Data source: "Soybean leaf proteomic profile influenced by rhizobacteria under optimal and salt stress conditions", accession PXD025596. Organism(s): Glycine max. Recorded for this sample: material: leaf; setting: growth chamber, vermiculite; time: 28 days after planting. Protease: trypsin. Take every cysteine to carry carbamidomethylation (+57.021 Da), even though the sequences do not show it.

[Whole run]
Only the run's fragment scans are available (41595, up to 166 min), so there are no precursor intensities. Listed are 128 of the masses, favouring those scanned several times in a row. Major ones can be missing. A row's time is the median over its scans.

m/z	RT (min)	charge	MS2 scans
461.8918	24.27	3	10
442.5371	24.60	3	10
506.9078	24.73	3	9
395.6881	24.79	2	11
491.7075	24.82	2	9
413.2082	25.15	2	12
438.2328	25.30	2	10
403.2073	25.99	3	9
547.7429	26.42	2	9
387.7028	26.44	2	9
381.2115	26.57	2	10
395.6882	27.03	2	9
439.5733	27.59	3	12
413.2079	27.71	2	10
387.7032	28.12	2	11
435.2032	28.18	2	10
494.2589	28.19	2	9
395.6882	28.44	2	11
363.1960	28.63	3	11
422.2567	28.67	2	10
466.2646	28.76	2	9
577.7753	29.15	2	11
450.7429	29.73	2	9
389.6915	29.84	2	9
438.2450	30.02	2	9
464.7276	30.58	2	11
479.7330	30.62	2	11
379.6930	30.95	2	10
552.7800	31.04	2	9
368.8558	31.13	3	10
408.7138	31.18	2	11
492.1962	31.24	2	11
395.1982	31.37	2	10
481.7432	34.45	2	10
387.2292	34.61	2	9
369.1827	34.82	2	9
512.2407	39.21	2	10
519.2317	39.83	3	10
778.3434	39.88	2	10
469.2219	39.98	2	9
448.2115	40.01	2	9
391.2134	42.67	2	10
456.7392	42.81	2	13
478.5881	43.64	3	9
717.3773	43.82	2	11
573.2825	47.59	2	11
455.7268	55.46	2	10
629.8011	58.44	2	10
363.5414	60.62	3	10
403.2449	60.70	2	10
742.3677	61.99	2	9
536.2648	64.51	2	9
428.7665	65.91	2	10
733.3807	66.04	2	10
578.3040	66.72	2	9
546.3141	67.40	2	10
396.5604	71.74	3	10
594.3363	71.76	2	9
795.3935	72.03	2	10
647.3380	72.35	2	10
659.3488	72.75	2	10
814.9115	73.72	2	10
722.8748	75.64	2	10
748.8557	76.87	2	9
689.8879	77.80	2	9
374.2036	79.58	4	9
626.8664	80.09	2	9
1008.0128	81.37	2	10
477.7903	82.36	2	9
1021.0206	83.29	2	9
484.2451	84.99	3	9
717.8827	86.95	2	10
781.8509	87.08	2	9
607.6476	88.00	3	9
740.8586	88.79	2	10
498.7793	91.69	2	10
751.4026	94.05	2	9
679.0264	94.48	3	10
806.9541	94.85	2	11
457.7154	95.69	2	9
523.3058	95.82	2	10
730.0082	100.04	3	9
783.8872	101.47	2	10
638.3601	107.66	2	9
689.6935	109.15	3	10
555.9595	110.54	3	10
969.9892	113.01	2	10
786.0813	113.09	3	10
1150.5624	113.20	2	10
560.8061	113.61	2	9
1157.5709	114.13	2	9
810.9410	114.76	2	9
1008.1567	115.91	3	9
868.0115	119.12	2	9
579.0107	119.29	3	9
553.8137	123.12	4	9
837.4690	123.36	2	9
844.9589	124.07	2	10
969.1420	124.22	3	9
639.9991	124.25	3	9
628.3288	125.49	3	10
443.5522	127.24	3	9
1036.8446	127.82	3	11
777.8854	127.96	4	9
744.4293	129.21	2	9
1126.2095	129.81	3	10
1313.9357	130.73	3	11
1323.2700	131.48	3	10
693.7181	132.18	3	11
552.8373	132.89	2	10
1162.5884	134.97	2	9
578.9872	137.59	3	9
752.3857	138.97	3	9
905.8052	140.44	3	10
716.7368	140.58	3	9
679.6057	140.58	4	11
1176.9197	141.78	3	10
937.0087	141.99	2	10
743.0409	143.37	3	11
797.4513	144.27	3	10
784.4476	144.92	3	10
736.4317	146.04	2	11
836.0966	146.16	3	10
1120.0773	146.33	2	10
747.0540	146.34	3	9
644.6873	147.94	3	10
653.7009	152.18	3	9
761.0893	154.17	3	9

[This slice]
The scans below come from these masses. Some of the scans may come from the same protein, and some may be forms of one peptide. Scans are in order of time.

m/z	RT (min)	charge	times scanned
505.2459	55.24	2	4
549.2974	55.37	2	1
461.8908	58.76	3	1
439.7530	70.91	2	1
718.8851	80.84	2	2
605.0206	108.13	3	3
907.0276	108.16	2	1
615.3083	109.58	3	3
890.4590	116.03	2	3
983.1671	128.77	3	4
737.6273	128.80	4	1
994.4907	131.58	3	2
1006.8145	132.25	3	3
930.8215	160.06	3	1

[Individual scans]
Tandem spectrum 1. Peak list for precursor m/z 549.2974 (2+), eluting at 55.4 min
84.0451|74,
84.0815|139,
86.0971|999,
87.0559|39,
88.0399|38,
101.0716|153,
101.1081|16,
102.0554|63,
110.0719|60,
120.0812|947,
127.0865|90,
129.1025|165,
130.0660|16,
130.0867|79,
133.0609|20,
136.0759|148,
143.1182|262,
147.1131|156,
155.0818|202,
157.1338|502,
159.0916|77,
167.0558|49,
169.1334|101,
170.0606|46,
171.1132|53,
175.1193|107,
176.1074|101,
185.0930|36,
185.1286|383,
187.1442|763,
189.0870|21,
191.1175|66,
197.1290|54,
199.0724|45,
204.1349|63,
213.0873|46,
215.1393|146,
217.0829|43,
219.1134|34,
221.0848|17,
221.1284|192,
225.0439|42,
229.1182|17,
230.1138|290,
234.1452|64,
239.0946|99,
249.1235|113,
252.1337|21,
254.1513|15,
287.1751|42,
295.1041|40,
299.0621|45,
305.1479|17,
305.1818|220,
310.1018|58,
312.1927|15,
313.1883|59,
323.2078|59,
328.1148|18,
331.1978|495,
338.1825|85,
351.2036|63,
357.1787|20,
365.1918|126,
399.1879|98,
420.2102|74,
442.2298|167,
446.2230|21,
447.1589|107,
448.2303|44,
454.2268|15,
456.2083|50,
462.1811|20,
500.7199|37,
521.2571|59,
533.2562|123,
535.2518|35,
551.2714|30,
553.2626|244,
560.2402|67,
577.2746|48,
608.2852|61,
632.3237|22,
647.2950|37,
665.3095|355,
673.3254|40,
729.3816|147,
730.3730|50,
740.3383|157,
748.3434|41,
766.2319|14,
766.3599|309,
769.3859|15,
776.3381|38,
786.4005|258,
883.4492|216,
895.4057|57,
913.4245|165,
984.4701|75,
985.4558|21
What each peak is: y1 +K at 147.1131, y2 +S at 234.1452, y3 +P at 331.1978, y4 +D at 446.2230, y5 +S at 533.2562, y6 +V at 632.3237, y7 +P at 729.3816, y7^2 at 365.1918, y8 +G at 786.4005, y9 +P at 883.4492, y9^2 at 442.2298, b2 +TL at 215.1393, b3 +P at 312.1927, y1-H2O at 129.1025, y1-NH3 at 130.0867, y3-H2O at 313.1883, b2-H2O at 197.1290, b4-H2O at 351.2036, a2 at 187.1442, int(PGP) at 252.1337, int(GPV) at 254.1513, int(PVSD) at 399.1879, int(PGPVSD) at 553.2626, imm K-NH3 at 84.0815, imm L/I at 86.0971, imm D at 88.0399, imm K at 101.1081
Putative IDs:
- TLPGPVSDPSK (99%)
Probably co-isolated: LAFTGSTDTGK (2+, m/z 549.28): b2 at 185.1286, y2 at 204.1349, y3 at 305.1818, y4 at 420.2102, y5 at 521.2571, y6 at 608.2852, y7 at 665.3095, y8 at 766.3599, y9 at 913.4245, y10 at 984.4701

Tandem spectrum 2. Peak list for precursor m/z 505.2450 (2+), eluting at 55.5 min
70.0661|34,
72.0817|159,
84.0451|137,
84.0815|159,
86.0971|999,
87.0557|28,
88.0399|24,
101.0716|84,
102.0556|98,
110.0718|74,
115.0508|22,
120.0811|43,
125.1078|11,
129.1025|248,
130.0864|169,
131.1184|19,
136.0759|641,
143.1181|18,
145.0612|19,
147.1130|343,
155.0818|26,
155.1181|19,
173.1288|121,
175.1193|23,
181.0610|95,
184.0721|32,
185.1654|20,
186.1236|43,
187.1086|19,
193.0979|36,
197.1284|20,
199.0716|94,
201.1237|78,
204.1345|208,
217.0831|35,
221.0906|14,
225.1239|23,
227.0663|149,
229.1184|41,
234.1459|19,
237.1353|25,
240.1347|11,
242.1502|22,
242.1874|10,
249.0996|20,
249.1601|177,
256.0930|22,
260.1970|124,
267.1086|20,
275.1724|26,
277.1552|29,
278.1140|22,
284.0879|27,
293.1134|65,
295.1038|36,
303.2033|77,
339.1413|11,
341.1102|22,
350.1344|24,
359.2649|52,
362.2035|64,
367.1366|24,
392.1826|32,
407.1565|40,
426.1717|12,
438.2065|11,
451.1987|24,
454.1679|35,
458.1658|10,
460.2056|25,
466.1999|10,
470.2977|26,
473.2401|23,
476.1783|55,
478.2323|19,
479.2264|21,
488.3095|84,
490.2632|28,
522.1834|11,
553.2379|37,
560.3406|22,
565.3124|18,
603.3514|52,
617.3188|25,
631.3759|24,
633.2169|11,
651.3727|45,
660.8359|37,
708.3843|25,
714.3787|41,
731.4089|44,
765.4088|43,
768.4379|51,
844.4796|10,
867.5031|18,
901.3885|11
What each peak is: y1 +K at 147.1130, y2 +I at 260.1970, y3 +V at 359.2649, y4 +E at 488.3095, y5 +Y at 651.3727, y7 +GG at 765.4088, b5 at 522.1834, y1-H2O at 129.1025, y1-NH3 at 130.0864, y2-H2O at 242.1874, y4-H2O at 470.2977, b2-H2O at 227.0663, b3-H2O at 284.0879, b4-H2O at 341.1102, b6-H2O at 633.2169, a1 at 102.0556, a2 at 217.0831, int(GG-CO) at 87.0557, int(GG) at 115.0508, int(GY-CO) at 193.0979, int(EV-CO) at 201.1237, int(GY) at 221.0906, int(EV) at 229.1184, int(GGY) at 278.1140, int(YE) at 293.1134, int(GYE) at 350.1344, int(YEV) at 392.1826, int(GGYE) at 407.1565, imm V at 72.0817, imm E-H2O at 84.0451, imm K-NH3 at 84.0815, imm L/I at 86.0971, imm D at 88.0399, imm Y at 136.0759
Putative IDs:
- EDGGYEVIK (99%)

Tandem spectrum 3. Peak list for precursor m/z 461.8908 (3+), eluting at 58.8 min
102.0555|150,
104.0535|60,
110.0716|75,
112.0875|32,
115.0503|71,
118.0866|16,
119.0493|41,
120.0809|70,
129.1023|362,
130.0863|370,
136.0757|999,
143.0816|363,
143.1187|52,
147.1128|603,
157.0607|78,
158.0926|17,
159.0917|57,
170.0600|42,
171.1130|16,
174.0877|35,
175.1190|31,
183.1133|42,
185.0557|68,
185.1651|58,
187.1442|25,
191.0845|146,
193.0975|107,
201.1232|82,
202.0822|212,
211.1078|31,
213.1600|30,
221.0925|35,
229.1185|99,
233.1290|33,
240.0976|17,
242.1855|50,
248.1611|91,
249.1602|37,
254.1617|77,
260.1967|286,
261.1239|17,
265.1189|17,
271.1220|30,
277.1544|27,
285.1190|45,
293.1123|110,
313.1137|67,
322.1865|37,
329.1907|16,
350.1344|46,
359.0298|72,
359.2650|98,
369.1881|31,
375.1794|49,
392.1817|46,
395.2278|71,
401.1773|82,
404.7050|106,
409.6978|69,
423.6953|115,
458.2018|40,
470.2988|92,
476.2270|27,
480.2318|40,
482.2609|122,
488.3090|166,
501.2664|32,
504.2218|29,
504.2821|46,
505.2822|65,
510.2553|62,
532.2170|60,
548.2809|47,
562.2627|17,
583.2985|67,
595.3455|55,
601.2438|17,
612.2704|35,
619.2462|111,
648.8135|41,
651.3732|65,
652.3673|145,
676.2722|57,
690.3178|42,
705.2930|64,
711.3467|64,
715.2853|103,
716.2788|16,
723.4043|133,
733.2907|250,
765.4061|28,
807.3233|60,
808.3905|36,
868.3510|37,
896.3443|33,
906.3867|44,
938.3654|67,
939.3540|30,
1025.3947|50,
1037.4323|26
Compared with scan 2, the neutral mass is about 374.18 Da heavier. The peaks in common include that scan's y1, y2, y3, y4, y5 and y7. Moved by the same mass: that scan's b5 to 896.3443 (b8 here).
What each peak is: y1 +K at 147.1128, y2 +I at 260.1967, y3 +V at 359.2650, y4 +E at 488.3090, y5 +Y at 651.3732, y7 +GG at 765.4061, y10^2 +RED at 583.2985, y11^2 +M at 648.8135, b3 +SMR at 375.1794, b4 +E at 504.2218, b5 +D at 619.2462, b6 +G at 676.2722, b7 +G at 733.2907, b8 +Y at 896.3443, b9 +E at 1025.3947, y1-H2O at 129.1023, y1-NH3 at 130.0863, y2-H2O at 242.1855, y4-H2O at 470.2988, b5-H2O at 601.2438, b7-H2O at 715.2853, b7-NH3 at 716.2788, a2 at 191.0845, a4 at 476.2270, a7 at 705.2930, int(GG) at 115.0503, int(VI-CO) at 185.1651, int(GY-CO) at 193.0975, int(EV-CO) at 201.1232, int(EV-H2O) at 211.1078, int(VI) at 213.1600, int(GY) at 221.0925, int(EV) at 229.1185, int(YE-CO) at 265.1189, int(YE) at 293.1123, int(GYE) at 350.1344, int(YEV) at 392.1817, int(RED) at 401.1773, int(MRED) at 532.2170, imm E at 102.0555, imm M at 104.0535, imm R-NH3 at 112.0875, imm Y at 136.0757
Putative IDs:
- SMREDGGYEVIK (98%)
Probably co-isolated: SNAGLSFTK (2+, m/z 462.74): b2 at 202.0822, y2 at 248.1611, y3 at 395.2278, y4 at 482.2609, y5 at 595.3455, y6 at 652.3673, y7 at 723.4043

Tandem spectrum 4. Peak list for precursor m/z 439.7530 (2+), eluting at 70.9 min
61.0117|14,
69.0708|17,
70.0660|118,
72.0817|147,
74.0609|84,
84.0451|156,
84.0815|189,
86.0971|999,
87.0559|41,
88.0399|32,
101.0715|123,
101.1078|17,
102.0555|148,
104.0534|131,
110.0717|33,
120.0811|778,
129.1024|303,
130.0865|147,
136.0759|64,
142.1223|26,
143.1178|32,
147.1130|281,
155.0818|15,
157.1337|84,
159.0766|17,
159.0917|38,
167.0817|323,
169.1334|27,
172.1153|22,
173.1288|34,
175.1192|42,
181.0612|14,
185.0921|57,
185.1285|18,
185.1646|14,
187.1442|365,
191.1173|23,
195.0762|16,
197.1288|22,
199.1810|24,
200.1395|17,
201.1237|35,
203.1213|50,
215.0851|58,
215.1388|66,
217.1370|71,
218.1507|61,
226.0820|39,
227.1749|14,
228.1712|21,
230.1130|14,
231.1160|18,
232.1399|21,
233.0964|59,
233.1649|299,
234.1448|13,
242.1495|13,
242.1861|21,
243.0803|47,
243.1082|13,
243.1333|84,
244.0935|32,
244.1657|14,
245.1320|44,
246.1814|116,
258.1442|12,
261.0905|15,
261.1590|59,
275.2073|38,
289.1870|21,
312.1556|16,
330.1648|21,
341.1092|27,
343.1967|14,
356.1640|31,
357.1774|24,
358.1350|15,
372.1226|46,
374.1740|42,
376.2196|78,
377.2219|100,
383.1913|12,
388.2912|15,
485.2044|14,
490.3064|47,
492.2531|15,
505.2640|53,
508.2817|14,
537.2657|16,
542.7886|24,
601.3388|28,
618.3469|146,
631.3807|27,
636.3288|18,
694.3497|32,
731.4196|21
What each peak is: y1 +K at 147.1130, y2 +A at 218.1507, y3 +A at 289.1870, y4 +S at 376.2196, y5 +E at 505.2640, y6 +L at 618.3469, b2 +FL at 261.1590, y1-H2O at 129.1024, y1-NH3 at 130.0865, y2-H2O at 200.1395, y2-NH3 at 201.1237, a2 at 233.1649, int(SA) at 159.0766, int(LL-CO) at 199.1810, int(LE-CO) at 215.1388, int(LL) at 227.1749, int(SAA) at 230.1130, int(LE) at 243.1333, int(LES-H2O) at 312.1556, int(LES) at 330.1648, imm E-H2O at 84.0451, imm K-NH3 at 84.0815, imm L/I at 86.0971, imm K at 101.1078, imm E at 102.0555, imm F at 120.0811
Putative IDs:
- FLLESAAK (99%)

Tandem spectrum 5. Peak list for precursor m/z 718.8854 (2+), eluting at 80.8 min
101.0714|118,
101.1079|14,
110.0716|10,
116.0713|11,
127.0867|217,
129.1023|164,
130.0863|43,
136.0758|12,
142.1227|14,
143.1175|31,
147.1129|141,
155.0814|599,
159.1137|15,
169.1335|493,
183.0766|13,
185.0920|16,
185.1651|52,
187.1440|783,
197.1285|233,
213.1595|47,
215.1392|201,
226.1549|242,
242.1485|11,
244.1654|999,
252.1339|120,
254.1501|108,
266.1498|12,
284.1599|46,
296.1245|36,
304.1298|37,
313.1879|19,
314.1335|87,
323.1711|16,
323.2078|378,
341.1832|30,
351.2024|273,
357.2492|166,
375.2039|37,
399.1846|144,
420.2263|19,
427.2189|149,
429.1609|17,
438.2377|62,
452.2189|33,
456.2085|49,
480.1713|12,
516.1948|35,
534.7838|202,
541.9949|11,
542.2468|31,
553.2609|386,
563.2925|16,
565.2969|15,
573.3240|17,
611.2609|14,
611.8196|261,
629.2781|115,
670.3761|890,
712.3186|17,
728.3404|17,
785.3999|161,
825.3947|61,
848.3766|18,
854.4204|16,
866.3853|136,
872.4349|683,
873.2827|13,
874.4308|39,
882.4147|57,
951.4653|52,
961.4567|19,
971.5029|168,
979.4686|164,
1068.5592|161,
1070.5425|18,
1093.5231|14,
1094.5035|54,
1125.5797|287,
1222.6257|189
What each peak is: y1 +K at 147.1129, y2 +P at 244.1654, y3 +L at 357.2492, y5 +SE at 573.3240, y6 +P at 670.3761, y7 +D at 785.3999, y8 +S at 872.4349, y9 +V at 971.5029, y10 +P at 1068.5592, y10^2 at 534.7838, y11 +G at 1125.5797, y11^2 at 563.2925, y12 +P at 1222.6257, y12^2 at 611.8196, b2 +TL at 215.1392, y1-H2O at 129.1023, y1-NH3 at 130.0863, y2-H2O at 226.1549, y8-H2O at 854.4204, b2-H2O at 197.1285, b4-H2O at 351.2024, a2 at 187.1440, int(PG-CO) at 127.0867, int(PG) at 155.0814, int(PS) at 185.0920, int(PGP) at 252.1339, int(GPV) at 254.1501, int(PVS-H2O) at 266.1498, int(PVS) at 284.1599, int(PSE-H2O) at 296.1245, int(PSE) at 314.1335, int(GPVS) at 341.1832, int(PVSD) at 399.1846, int(PSEL) at 427.2189, int(DPSE) at 429.1609, int(PGPVS) at 438.2377, int(PGPVSD) at 553.2609, imm K at 101.1079
Putative IDs:
- TLPGPVSDPSELPK (99%)

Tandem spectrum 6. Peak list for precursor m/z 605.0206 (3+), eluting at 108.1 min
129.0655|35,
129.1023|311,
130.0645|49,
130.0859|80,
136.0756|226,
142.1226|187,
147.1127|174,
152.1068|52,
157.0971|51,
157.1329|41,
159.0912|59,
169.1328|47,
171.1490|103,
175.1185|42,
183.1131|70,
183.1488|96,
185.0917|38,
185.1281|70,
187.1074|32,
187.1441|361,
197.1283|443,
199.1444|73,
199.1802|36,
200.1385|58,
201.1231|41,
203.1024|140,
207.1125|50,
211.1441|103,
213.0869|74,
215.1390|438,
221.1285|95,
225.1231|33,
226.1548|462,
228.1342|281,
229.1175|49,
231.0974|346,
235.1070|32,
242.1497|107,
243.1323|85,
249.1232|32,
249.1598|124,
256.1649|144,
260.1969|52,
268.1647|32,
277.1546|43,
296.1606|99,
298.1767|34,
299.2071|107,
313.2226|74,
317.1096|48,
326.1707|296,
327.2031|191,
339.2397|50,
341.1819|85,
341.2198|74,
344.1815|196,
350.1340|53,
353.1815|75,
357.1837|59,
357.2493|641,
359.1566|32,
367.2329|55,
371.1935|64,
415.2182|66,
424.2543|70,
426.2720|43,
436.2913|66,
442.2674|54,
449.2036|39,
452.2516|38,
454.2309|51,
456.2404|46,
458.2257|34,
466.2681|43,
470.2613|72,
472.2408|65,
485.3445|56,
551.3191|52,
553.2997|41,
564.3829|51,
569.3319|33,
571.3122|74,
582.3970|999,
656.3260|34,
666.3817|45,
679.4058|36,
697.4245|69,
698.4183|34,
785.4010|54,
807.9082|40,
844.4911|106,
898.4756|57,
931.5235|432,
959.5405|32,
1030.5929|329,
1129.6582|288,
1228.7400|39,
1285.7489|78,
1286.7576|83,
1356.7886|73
What each peak is: y1 +K at 147.1127, y2 +I at 260.1969, y3 +P at 357.2493, y4 +K at 485.3445, y5 +P at 582.3970, y6 +D at 697.4245, y7 +F at 844.4911, y8 +S at 931.5235, y8^2 at 466.2681, y9 +V at 1030.5929, y10 +V at 1129.6582, y11 +V at 1228.7400, y12 +G at 1285.7489, y13 +A at 1356.7886, b2 +IT at 215.1390, b3 +E at 344.1815, y1-H2O at 129.1023, y1-NH3 at 130.0859, y3-H2O at 339.2397, b2-H2O at 197.1283, b3-H2O at 326.1707, b7-H2O at 666.3817, a2 at 187.1441, int(AG) at 129.0655, int(GV) at 157.0971, int(IA-CO) at 157.1329, int(VV-CO) at 171.1490, int(PI-CO) at 183.1488, int(DP-CO) at 185.0917, int(IA) at 185.1281, int(VS) at 187.1074, int(VV) at 199.1444, int(TE-CO) at 203.1024, int(SF-CO) at 207.1125, int(PI) at 211.1441, int(DP) at 213.0869, int(EI-H2O) at 225.1231, int(PK) at 226.1548, int(AGV) at 228.1342, int(TE) at 231.0974, int(SF) at 235.1070, int(IAG) at 242.1497, int(EI) at 243.1323, int(GVV) at 256.1649, int(AGVV) at 327.2031, int(DPK) at 341.1819, int(IAGV) at 341.2198, int(SFD) at 350.1340, int(EIAG) at 371.1935, int(TEIA) at 415.2182, int(PKPI) at 436.2913, int(VSFD) at 449.2036, y12 M+1 at 1286.7576
Putative IDs:
- ITEIAGVVVSFDPKPIK (99%)

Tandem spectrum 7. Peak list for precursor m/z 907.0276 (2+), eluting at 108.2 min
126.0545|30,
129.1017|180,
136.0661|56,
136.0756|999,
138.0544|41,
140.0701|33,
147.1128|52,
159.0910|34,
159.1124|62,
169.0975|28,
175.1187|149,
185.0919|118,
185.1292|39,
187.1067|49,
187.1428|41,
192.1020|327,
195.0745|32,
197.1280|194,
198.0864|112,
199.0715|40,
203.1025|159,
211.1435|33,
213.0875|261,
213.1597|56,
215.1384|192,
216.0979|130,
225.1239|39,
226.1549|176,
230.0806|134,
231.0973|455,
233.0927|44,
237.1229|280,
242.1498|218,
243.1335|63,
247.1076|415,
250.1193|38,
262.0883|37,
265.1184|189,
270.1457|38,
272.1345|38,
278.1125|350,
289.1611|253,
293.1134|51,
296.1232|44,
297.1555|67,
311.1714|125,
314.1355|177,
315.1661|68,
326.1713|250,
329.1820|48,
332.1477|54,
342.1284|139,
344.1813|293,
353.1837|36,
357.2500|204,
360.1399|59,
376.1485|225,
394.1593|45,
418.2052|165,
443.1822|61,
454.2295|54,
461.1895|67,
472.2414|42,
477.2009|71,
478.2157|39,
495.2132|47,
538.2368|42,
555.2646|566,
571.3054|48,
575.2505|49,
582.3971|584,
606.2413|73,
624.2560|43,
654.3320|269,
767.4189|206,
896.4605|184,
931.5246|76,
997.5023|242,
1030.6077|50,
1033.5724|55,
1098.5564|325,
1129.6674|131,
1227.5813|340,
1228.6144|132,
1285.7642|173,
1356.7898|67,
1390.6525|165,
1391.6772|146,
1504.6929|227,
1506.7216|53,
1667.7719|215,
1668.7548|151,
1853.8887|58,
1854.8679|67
Same neutral mass as scan 6, at another charge and at about the same time. Shared peaks include that scan's b2, b3, y1, y3, y5, y8, y10 and y13.
What each peak is: y1 +K at 147.1128, y3 +PI at 357.2500, y5 +PK at 582.3971, y8 +SFD at 931.5246, y10 +VV at 1129.6674, y13 +AGV at 1356.7898, b2 +IT at 215.1384, b3 +E at 344.1813, y1-H2O at 129.1017, b2-H2O at 197.1280, b3-H2O at 326.1713, a2 at 187.1428
Putative IDs:
- ITEIAGVVVSFDPKPIK (99%)
Probably co-isolated: YTETEIQSVYNYETTELVHENR (3+, m/z 906.75): y1 at 175.1187, b2 at 265.1184, y2 at 289.1611, b3 at 394.1593, y3 at 418.2052, y4 at 555.2646, b5 at 624.2560, y5 at 654.3320, y6 at 767.4189, y7 at 896.4605, y8 at 997.5023, y9 at 1098.5564, y11 at 1390.6525, y13 at 1667.7719

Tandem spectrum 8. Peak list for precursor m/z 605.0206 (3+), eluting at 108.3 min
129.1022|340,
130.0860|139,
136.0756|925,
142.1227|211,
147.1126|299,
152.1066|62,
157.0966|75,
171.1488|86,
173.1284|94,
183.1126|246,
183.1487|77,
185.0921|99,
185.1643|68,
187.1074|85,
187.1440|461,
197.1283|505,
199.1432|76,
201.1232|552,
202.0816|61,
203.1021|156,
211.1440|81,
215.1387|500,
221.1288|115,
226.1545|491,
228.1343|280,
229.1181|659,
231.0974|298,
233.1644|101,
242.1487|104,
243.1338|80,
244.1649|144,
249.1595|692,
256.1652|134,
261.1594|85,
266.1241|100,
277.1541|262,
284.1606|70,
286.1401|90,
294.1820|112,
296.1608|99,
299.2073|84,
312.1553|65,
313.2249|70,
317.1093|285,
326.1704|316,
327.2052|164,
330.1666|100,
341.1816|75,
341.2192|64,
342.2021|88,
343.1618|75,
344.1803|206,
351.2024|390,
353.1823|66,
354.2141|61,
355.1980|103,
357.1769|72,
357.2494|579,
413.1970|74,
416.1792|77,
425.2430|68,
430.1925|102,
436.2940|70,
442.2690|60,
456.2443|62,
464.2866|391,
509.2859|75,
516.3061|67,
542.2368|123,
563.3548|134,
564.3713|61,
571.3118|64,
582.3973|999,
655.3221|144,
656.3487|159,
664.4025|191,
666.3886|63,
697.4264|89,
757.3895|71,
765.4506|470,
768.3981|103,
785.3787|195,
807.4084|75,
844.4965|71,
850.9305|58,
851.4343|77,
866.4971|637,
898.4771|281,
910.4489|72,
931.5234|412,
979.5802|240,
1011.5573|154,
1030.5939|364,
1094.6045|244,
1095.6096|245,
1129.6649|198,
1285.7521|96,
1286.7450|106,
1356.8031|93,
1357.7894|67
Same precursor as scan 6 and at about the same time. Shared peaks include scan 6's y5, y6, y7, y8, y9, y10, y12 and y13.
What each peak is: y1 +K at 147.1126, y3 +PI at 357.2494, y5 +PK at 582.3973, y6 +D at 697.4264, y7 +F at 844.4965, y8 +S at 931.5234, y9 +V at 1030.5939, y10 +V at 1129.6649, y12 +GV at 1285.7521, y13 +A at 1356.8031, b2 +IT at 215.1387, b3 +E at 344.1803, y1-H2O at 129.1022, y1-NH3 at 130.0860, b2-H2O at 197.1283, b3-H2O at 326.1704, b7-H2O at 666.3886, b8-H2O at 765.4506, a2 at 187.1440, int(AGV) at 228.1343, int(IAG) at 242.1487, int(GVV) at 256.1652, int(AGVV) at 327.2052, int(DPK) at 341.1816, int(IAGV) at 341.2192, int(PKPI) at 436.2940, y12 M+1 at 1286.7450
Putative IDs:
- ITEIAGVVVSFDPKPIK (99%)
Probably co-isolated: IDLTTTVLGFK (2+, m/z 604.35): b2 at 229.1181, y2 at 294.1820, b3 at 342.2021, y3 at 351.2024, y4 at 464.2866, y5 at 563.3548, y6 at 664.4025, y8 at 866.4971, y9 at 979.5802, y10 at 1094.6045

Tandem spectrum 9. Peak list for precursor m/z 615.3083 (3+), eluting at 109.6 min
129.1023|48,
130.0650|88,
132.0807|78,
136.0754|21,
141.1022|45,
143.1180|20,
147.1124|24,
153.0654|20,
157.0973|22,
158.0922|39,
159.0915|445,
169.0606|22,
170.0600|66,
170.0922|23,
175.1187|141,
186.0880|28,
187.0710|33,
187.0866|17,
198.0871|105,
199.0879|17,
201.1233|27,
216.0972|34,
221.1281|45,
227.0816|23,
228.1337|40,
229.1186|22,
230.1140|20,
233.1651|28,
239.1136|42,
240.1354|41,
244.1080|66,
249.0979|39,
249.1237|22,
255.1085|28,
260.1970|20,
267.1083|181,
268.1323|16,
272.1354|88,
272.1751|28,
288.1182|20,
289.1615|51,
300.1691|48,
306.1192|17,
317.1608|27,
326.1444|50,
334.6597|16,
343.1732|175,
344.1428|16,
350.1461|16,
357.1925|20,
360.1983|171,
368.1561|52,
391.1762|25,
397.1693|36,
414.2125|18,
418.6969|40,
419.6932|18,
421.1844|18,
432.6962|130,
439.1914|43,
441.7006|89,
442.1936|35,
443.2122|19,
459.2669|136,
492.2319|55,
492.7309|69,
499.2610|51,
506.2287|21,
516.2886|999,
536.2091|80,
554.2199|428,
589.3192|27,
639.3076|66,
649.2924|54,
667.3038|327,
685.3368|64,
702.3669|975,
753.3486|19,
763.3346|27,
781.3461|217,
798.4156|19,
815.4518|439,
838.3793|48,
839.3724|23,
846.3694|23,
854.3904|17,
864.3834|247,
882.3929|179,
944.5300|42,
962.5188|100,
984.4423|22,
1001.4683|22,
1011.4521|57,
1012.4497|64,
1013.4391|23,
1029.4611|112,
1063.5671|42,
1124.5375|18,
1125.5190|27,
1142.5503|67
What each peak is: y1 +R at 175.1187, y2 +N at 289.1615, y3 +A at 360.1983, y4 +V at 459.2669, y5 +G at 516.2886, y6 +W at 702.3669, y7 +L at 815.4518, y8 +F at 962.5188, y9 +T at 1063.5671, b2 +HE at 267.1083, b3 +T at 368.1561, b4 +A at 439.1914, b5 +D at 554.2199, b6 +I at 667.3038, b7 +N at 781.3461, b7^2 at 391.1762, b8 +T at 882.3929, b8^2 at 441.7006, b9 +F at 1029.4611, b10 +L at 1142.5503, y1-NH3 at 158.0922, y2-NH3 at 272.1354, y3-NH3 at 343.1732, y5-NH3 at 499.2610, y6-NH3 at 685.3368, b2-H2O at 249.0979, b3-H2O at 350.1461, b4-H2O at 421.1844, b5-H2O at 536.2091, b6-H2O at 649.2924, b7-H2O at 763.3346, b8-H2O at 864.3834, b8-H2O^2 at 432.6962, b9-H2O at 1011.4521, b9-H2O^2 at 506.2287, b10-H2O at 1124.5375, b10-NH3 at 1125.5190, a2 at 239.1136, a6 at 639.3076, a7 at 753.3486, a9 at 1001.4683, int(GV-CO) at 129.1023, int(GV) at 157.0973, int(AN) at 186.0880, int(AD) at 187.0710, int(NT-H2O) at 198.0871, int(DI-CO) at 201.1233, int(NT) at 216.0972, int(TF-CO) at 221.1281, int(IN) at 228.1337, int(DI) at 229.1186, int(WG) at 244.1080, int(TF) at 249.1237, int(LW-CO) at 272.1751, int(TAD) at 288.1182, int(LW) at 300.1691, int(LWG) at 357.1925, int(WGVA) at 414.2125, imm W at 159.0915, int(NT-H2O) M+1 at 199.0879, b9-H2O M+1 at 1012.4497
Putative IDs:
- HETADINTFLWGVANR (99%)

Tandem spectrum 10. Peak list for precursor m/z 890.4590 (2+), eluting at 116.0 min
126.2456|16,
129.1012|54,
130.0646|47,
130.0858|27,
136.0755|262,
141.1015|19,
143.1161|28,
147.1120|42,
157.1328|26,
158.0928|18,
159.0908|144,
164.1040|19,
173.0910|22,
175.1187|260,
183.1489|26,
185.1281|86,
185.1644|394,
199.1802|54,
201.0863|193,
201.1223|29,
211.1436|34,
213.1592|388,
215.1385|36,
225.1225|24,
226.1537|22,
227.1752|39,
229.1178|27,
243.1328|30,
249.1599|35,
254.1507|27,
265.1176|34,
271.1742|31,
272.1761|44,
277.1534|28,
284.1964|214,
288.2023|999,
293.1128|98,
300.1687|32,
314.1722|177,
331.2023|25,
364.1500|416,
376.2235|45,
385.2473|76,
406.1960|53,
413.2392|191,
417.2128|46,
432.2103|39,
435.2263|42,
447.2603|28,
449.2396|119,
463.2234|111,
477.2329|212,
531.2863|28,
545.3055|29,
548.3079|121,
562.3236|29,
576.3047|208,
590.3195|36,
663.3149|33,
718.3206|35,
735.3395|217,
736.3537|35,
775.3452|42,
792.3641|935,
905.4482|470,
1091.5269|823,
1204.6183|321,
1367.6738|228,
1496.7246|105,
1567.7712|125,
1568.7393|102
What each peak is: y1 +R at 175.1187, y2 +L at 288.2023, y7 at 735.3395, y8 +G at 792.3641, y9 +I at 905.4482, y10 +W at 1091.5269, y11 +I at 1204.6183, y12 +Y at 1367.6738, y13 +E at 1496.7246, b2 +VI at 213.1592, b3 +A at 284.1964, b4 +E at 413.2392, b5 +Y at 576.3047, y1-NH3 at 158.0928, y2-NH3 at 271.1742, y7-NH3 at 718.3206, y8-NH3 at 775.3452, a2 at 185.1644, a5 at 548.3079, int(IA-CO) at 157.1328, int(AE-CO) at 173.0910, int(IA) at 185.1281, int(AE) at 201.0863, int(DL-CO) at 201.1223, int(DL) at 229.1178, int(YI-CO) at 249.1599, int(EY-CO) at 265.1176, int(IW-CO) at 272.1761, int(YI) at 277.1534, int(EY) at 293.1128, int(IW) at 300.1687, int(IAE) at 314.1722, int(AEY) at 364.1500, int(EYI) at 406.1960, int(IAEY) at 477.2329, imm Y at 136.0755, imm W at 159.0908
Putative IDs:
- VIAEYIWIGGSGMDLR (99%)

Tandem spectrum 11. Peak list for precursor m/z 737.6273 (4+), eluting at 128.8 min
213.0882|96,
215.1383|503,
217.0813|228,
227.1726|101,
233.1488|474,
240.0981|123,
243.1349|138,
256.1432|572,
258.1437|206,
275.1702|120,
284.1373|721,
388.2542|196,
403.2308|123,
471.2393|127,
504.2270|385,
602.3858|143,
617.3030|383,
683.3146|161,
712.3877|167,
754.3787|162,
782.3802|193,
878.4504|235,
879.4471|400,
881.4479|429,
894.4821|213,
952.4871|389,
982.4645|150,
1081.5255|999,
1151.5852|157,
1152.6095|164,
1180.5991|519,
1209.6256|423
What each peak is: y2 +QK at 275.1702, y3 +L at 388.2542, y5 +TL at 602.3858, y7 +EY at 894.4821, y9 +EQ at 1151.5852, b4 at 471.2393, b6 +PD at 683.3146, b7 +V at 782.3802, b8 +V at 881.4479, b9 +A at 952.4871, b10 +E at 1081.5255, b11 +V at 1180.5991, y2-NH3 at 258.1437, int(PD) at 213.0882, int(TL) at 215.1383, int(LL) at 227.1726, int(IE) at 243.1349, int(PW-CO) at 256.1432, int(PW) at 284.1373, int(PWYGI) at 617.3030
Putative IDs:
- VFSHPDVVAEVPWYGIEQEYTLLQK (99%)

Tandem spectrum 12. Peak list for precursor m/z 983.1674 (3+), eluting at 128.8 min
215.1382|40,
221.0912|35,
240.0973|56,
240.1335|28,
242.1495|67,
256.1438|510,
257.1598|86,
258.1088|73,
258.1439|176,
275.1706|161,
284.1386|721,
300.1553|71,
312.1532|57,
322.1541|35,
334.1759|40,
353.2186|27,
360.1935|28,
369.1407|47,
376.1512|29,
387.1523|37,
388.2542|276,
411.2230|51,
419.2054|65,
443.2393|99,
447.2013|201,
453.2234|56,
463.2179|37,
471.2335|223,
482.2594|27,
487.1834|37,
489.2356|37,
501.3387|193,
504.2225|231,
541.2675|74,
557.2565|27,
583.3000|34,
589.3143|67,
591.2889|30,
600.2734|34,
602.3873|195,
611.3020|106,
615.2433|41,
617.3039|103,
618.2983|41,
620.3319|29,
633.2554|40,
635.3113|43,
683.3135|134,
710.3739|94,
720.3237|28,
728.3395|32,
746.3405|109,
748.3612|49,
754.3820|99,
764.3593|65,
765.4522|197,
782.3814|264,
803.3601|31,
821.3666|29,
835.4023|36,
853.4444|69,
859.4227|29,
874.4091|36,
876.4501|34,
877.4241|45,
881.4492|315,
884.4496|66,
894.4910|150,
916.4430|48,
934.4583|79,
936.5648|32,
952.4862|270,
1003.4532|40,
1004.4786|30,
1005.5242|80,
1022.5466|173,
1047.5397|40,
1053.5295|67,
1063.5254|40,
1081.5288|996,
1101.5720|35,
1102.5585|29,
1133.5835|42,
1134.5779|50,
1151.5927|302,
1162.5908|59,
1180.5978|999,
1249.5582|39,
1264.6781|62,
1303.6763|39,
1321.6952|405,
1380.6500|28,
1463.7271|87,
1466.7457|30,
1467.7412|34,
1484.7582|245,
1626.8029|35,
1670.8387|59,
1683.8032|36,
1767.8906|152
Same neutral mass as scan 11, at another charge and at about the same time. Recurring here: scan 11's b9, b10, b11, y2, y3, y5, y7 and y9.
What each peak is: y2 +QK at 275.1706, y3 +L at 388.2542, y4 +L at 501.3387, y5 +T at 602.3873, y6 +Y at 765.4522, y7 +E at 894.4910, y8 +Q at 1022.5466, y9 +E at 1151.5927, y10 +I at 1264.6781, y11 +G at 1321.6952, y12 +Y at 1484.7582, y13 +W at 1670.8387, y14 +P at 1767.8906, y14^2 at 884.4496, b3 +VFS at 334.1759, b4 +H at 471.2335, b6 +PD at 683.3135, b7 +V at 782.3814, b8 +V at 881.4492, b9 +A at 952.4862, b10 +E at 1081.5288, b10^2 at 541.2675, b11 +V at 1180.5978, b13 +PW at 1463.7271, b14 +Y at 1626.8029, b15 +G at 1683.8032, y2-H2O at 257.1598, y2-NH3 at 258.1439, y8-NH3 at 1005.5242, y9-H2O at 1133.5835, y11-H2O at 1303.6763, y12-H2O at 1466.7457, y12-NH3 at 1467.7412, b4-H2O at 453.2234, b10-H2O at 1063.5254, b11-H2O at 1162.5908, a4 at 443.2393, a7 at 754.3820, a10 at 1053.5295, int(TL) at 215.1382, int(YG) at 221.0912, int(EQ-H2O) at 240.0973, int(LQ) at 242.1495, int(PW-CO) at 256.1438, int(EQ) at 258.1088, int(PW) at 284.1386, int(VAE) at 300.1553, int(PDV) at 312.1532, int(EQE-H2O) at 369.1407, int(EQE) at 387.1523, int(PDVV) at 411.2230, int(PWY) at 447.2013, int(YGIE) at 463.2179, int(PDVVA) at 482.2594, int(PWYG) at 504.2225, int(PDVVAE) at 611.3020, int(PWYGI) at 617.3039, y9-H2O M+1 at 1134.5779
Putative IDs:
- VFSHPDVVAEVPWYGIEQEYTLLQK (99%)

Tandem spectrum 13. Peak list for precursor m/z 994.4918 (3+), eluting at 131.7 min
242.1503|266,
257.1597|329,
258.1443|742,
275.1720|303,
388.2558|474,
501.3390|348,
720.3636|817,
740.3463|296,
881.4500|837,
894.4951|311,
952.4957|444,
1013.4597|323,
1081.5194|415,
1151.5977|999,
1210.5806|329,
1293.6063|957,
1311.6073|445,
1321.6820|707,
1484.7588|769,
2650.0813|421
What each peak is: y2 +QK at 275.1720, y3 +L at 388.2558, y4 +L at 501.3390, y7 +EYT at 894.4951, y9 +EQ at 1151.5977, y11 +GI at 1321.6820, y12 +Y at 1484.7588, b8 at 881.4500, b9 +A at 952.4957, b10 +E at 1081.5194, b11 +E at 1210.5806, b12 +T at 1311.6073, y2-H2O at 257.1597, y2-NH3 at 258.1443, b12-H2O at 1293.6063, b13-H2O^2 at 740.3463, int(LQ) at 242.1503
Putative IDs:
- VFSHPDVVAEETWYGIEQEYTLLQK (99%)

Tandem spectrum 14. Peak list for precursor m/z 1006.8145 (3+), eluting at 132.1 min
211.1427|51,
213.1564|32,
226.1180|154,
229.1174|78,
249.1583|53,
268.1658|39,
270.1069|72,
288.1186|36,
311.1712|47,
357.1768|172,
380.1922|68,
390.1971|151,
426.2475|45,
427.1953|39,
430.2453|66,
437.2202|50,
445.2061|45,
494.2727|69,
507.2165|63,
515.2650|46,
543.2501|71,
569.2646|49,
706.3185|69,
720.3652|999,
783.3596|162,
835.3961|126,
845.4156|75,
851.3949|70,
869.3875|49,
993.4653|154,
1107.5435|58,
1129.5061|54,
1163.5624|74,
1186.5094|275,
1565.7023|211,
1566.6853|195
What each peak is: y4 at 390.1971, y7 +CGV at 706.3185, y8 +Y at 869.3875, y10 +PY at 1129.5061, y11 +G at 1186.5094, y15 at 1565.7023, y15^2 at 783.3596, b2 +DI at 229.1174, b3 +Q at 357.1768, b4 +W at 543.2501, int(PLG) at 268.1658, int(PVGG) at 311.1712, int(PGPQ) at 380.1922
Putative IDs:
- DIQWPLGWPVGGFPGPQGPYYCGVGADK (90%)

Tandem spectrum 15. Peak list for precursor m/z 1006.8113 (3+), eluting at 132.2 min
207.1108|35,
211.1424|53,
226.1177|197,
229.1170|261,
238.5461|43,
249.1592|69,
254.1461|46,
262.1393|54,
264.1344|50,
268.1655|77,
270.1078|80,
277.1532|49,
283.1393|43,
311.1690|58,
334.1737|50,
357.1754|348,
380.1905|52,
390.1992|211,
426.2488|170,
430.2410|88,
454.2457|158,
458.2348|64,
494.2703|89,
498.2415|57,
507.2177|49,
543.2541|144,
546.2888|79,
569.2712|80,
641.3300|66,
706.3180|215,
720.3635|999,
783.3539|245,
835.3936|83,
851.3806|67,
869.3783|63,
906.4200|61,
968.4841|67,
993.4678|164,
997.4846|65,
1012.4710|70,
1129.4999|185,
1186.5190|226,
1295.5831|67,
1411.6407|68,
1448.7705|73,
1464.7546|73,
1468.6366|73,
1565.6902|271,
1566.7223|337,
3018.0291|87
Same precursor as scan 14 and at about the same time. Recurring here: that scan's b4, y4, y7, y8, y10, y11, y15 and y15^2.
What each peak is: y2 +DK at 262.1393, y4 +GA at 390.1992, y6 +GV at 546.2888, y7 +C at 706.3180, y8 +Y at 869.3783, y10 +PY at 1129.4999, y11 +G at 1186.5190, y13 +PQ at 1411.6407, y14 +G at 1468.6366, y15 +P at 1565.6902, y15^2 at 783.3539, b2 +DI at 229.1170, b3 +Q at 357.1754, b4 +W at 543.2541, y8-H2O at 851.3806, int(PLG) at 268.1655, int(GPQ) at 283.1393, int(PVGG) at 311.1690, int(PGPQ) at 380.1905, int(WPLG) at 454.2457
Putative IDs:
- DIQWPLGWPVGGFPGPQGPYYCGVGADK (90%)

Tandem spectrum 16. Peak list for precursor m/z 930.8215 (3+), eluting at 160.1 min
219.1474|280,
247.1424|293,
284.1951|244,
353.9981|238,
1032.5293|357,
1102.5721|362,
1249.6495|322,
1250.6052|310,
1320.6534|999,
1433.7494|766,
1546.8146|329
What each peak is: y10 at 1102.5721, y11 +F at 1249.6495, y12 +A at 1320.6534, y13 +L at 1433.7494, y14 +L at 1546.8146, b2 +VF at 247.1424, a2 at 219.1474, int(AVL) at 284.1951
Putative IDs:
- VFGEDVAVLAGDALLAFAFEHIAASTR (60%)

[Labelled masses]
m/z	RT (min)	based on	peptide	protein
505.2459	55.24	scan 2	EDGGYEVIK	Glutamine synthetase cytosolic isozyme 1 (P24099)
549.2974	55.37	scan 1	TLPGPVSDPSK	a variant or close relative of Glutamine synthetase cytosolic isozyme 1 (P24099)
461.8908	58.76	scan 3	SMREDGGYEVIK	Glutamine synthetase cytosolic isozyme 1 (P24099)
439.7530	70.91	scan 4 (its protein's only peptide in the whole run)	FLLESAAK	DSBA-like thioredoxin domain-containing protein (C6T5E5) (rests on one peptide)
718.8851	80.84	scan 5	TLPGPVSDPSELPK	Glutamine synthetase cytosolic isozyme 1 (P24099)
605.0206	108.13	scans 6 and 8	ITEIAGVVVSFDPKPIK	a variant or close relative of Glutamine synthetase cytosolic isozyme 1 (P24099)
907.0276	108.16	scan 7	ITEIAGVVVSFDPKPIK	a variant or close relative of Glutamine synthetase cytosolic isozyme 1 (P24099)
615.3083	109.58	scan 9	HETADINTFLWGVANR	Glutamine synthetase cytosolic isozyme 1 (P24099)
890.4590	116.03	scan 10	VIAEYIWIGGSGMDLR	Glutamine synthetase cytosolic isozyme 1 (P24099)
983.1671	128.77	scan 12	VFSHPDVVAEVPWYGIEQEYTLLQK	Glutamine synthetase cytosolic isozyme 1 (P24099)
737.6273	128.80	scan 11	VFSHPDVVAEVPWYGIEQEYTLLQK	Glutamine synthetase cytosolic isozyme 1 (P24099)
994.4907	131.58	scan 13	VFSHPDVVAEETWYGIEQEYTLLQK	a variant or close relative of Glutamine synthetase cytosolic isozyme 1 (P24099)
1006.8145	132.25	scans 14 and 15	DIQWPLGWPVGGFPGPQGPYYCGVGADK	Glutamine synthetase cytosolic isozyme 1 (P24099)
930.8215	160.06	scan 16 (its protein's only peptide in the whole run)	VFGEDVAVLAGDALLAFAFEHIAASTR (uncertain)	Geranylgeranyl pyrophosphate synthase (I1MNI2), if the peptide is right (rests on one peptide)

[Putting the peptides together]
- Scans 1, 2, 3, 5, 6, 7, 8, 9, 10, 11, 12, 13, 14 and 15: 10 peptides of Glutamine synthetase cytosolic isozyme 1 (P24099) or of its close relatives.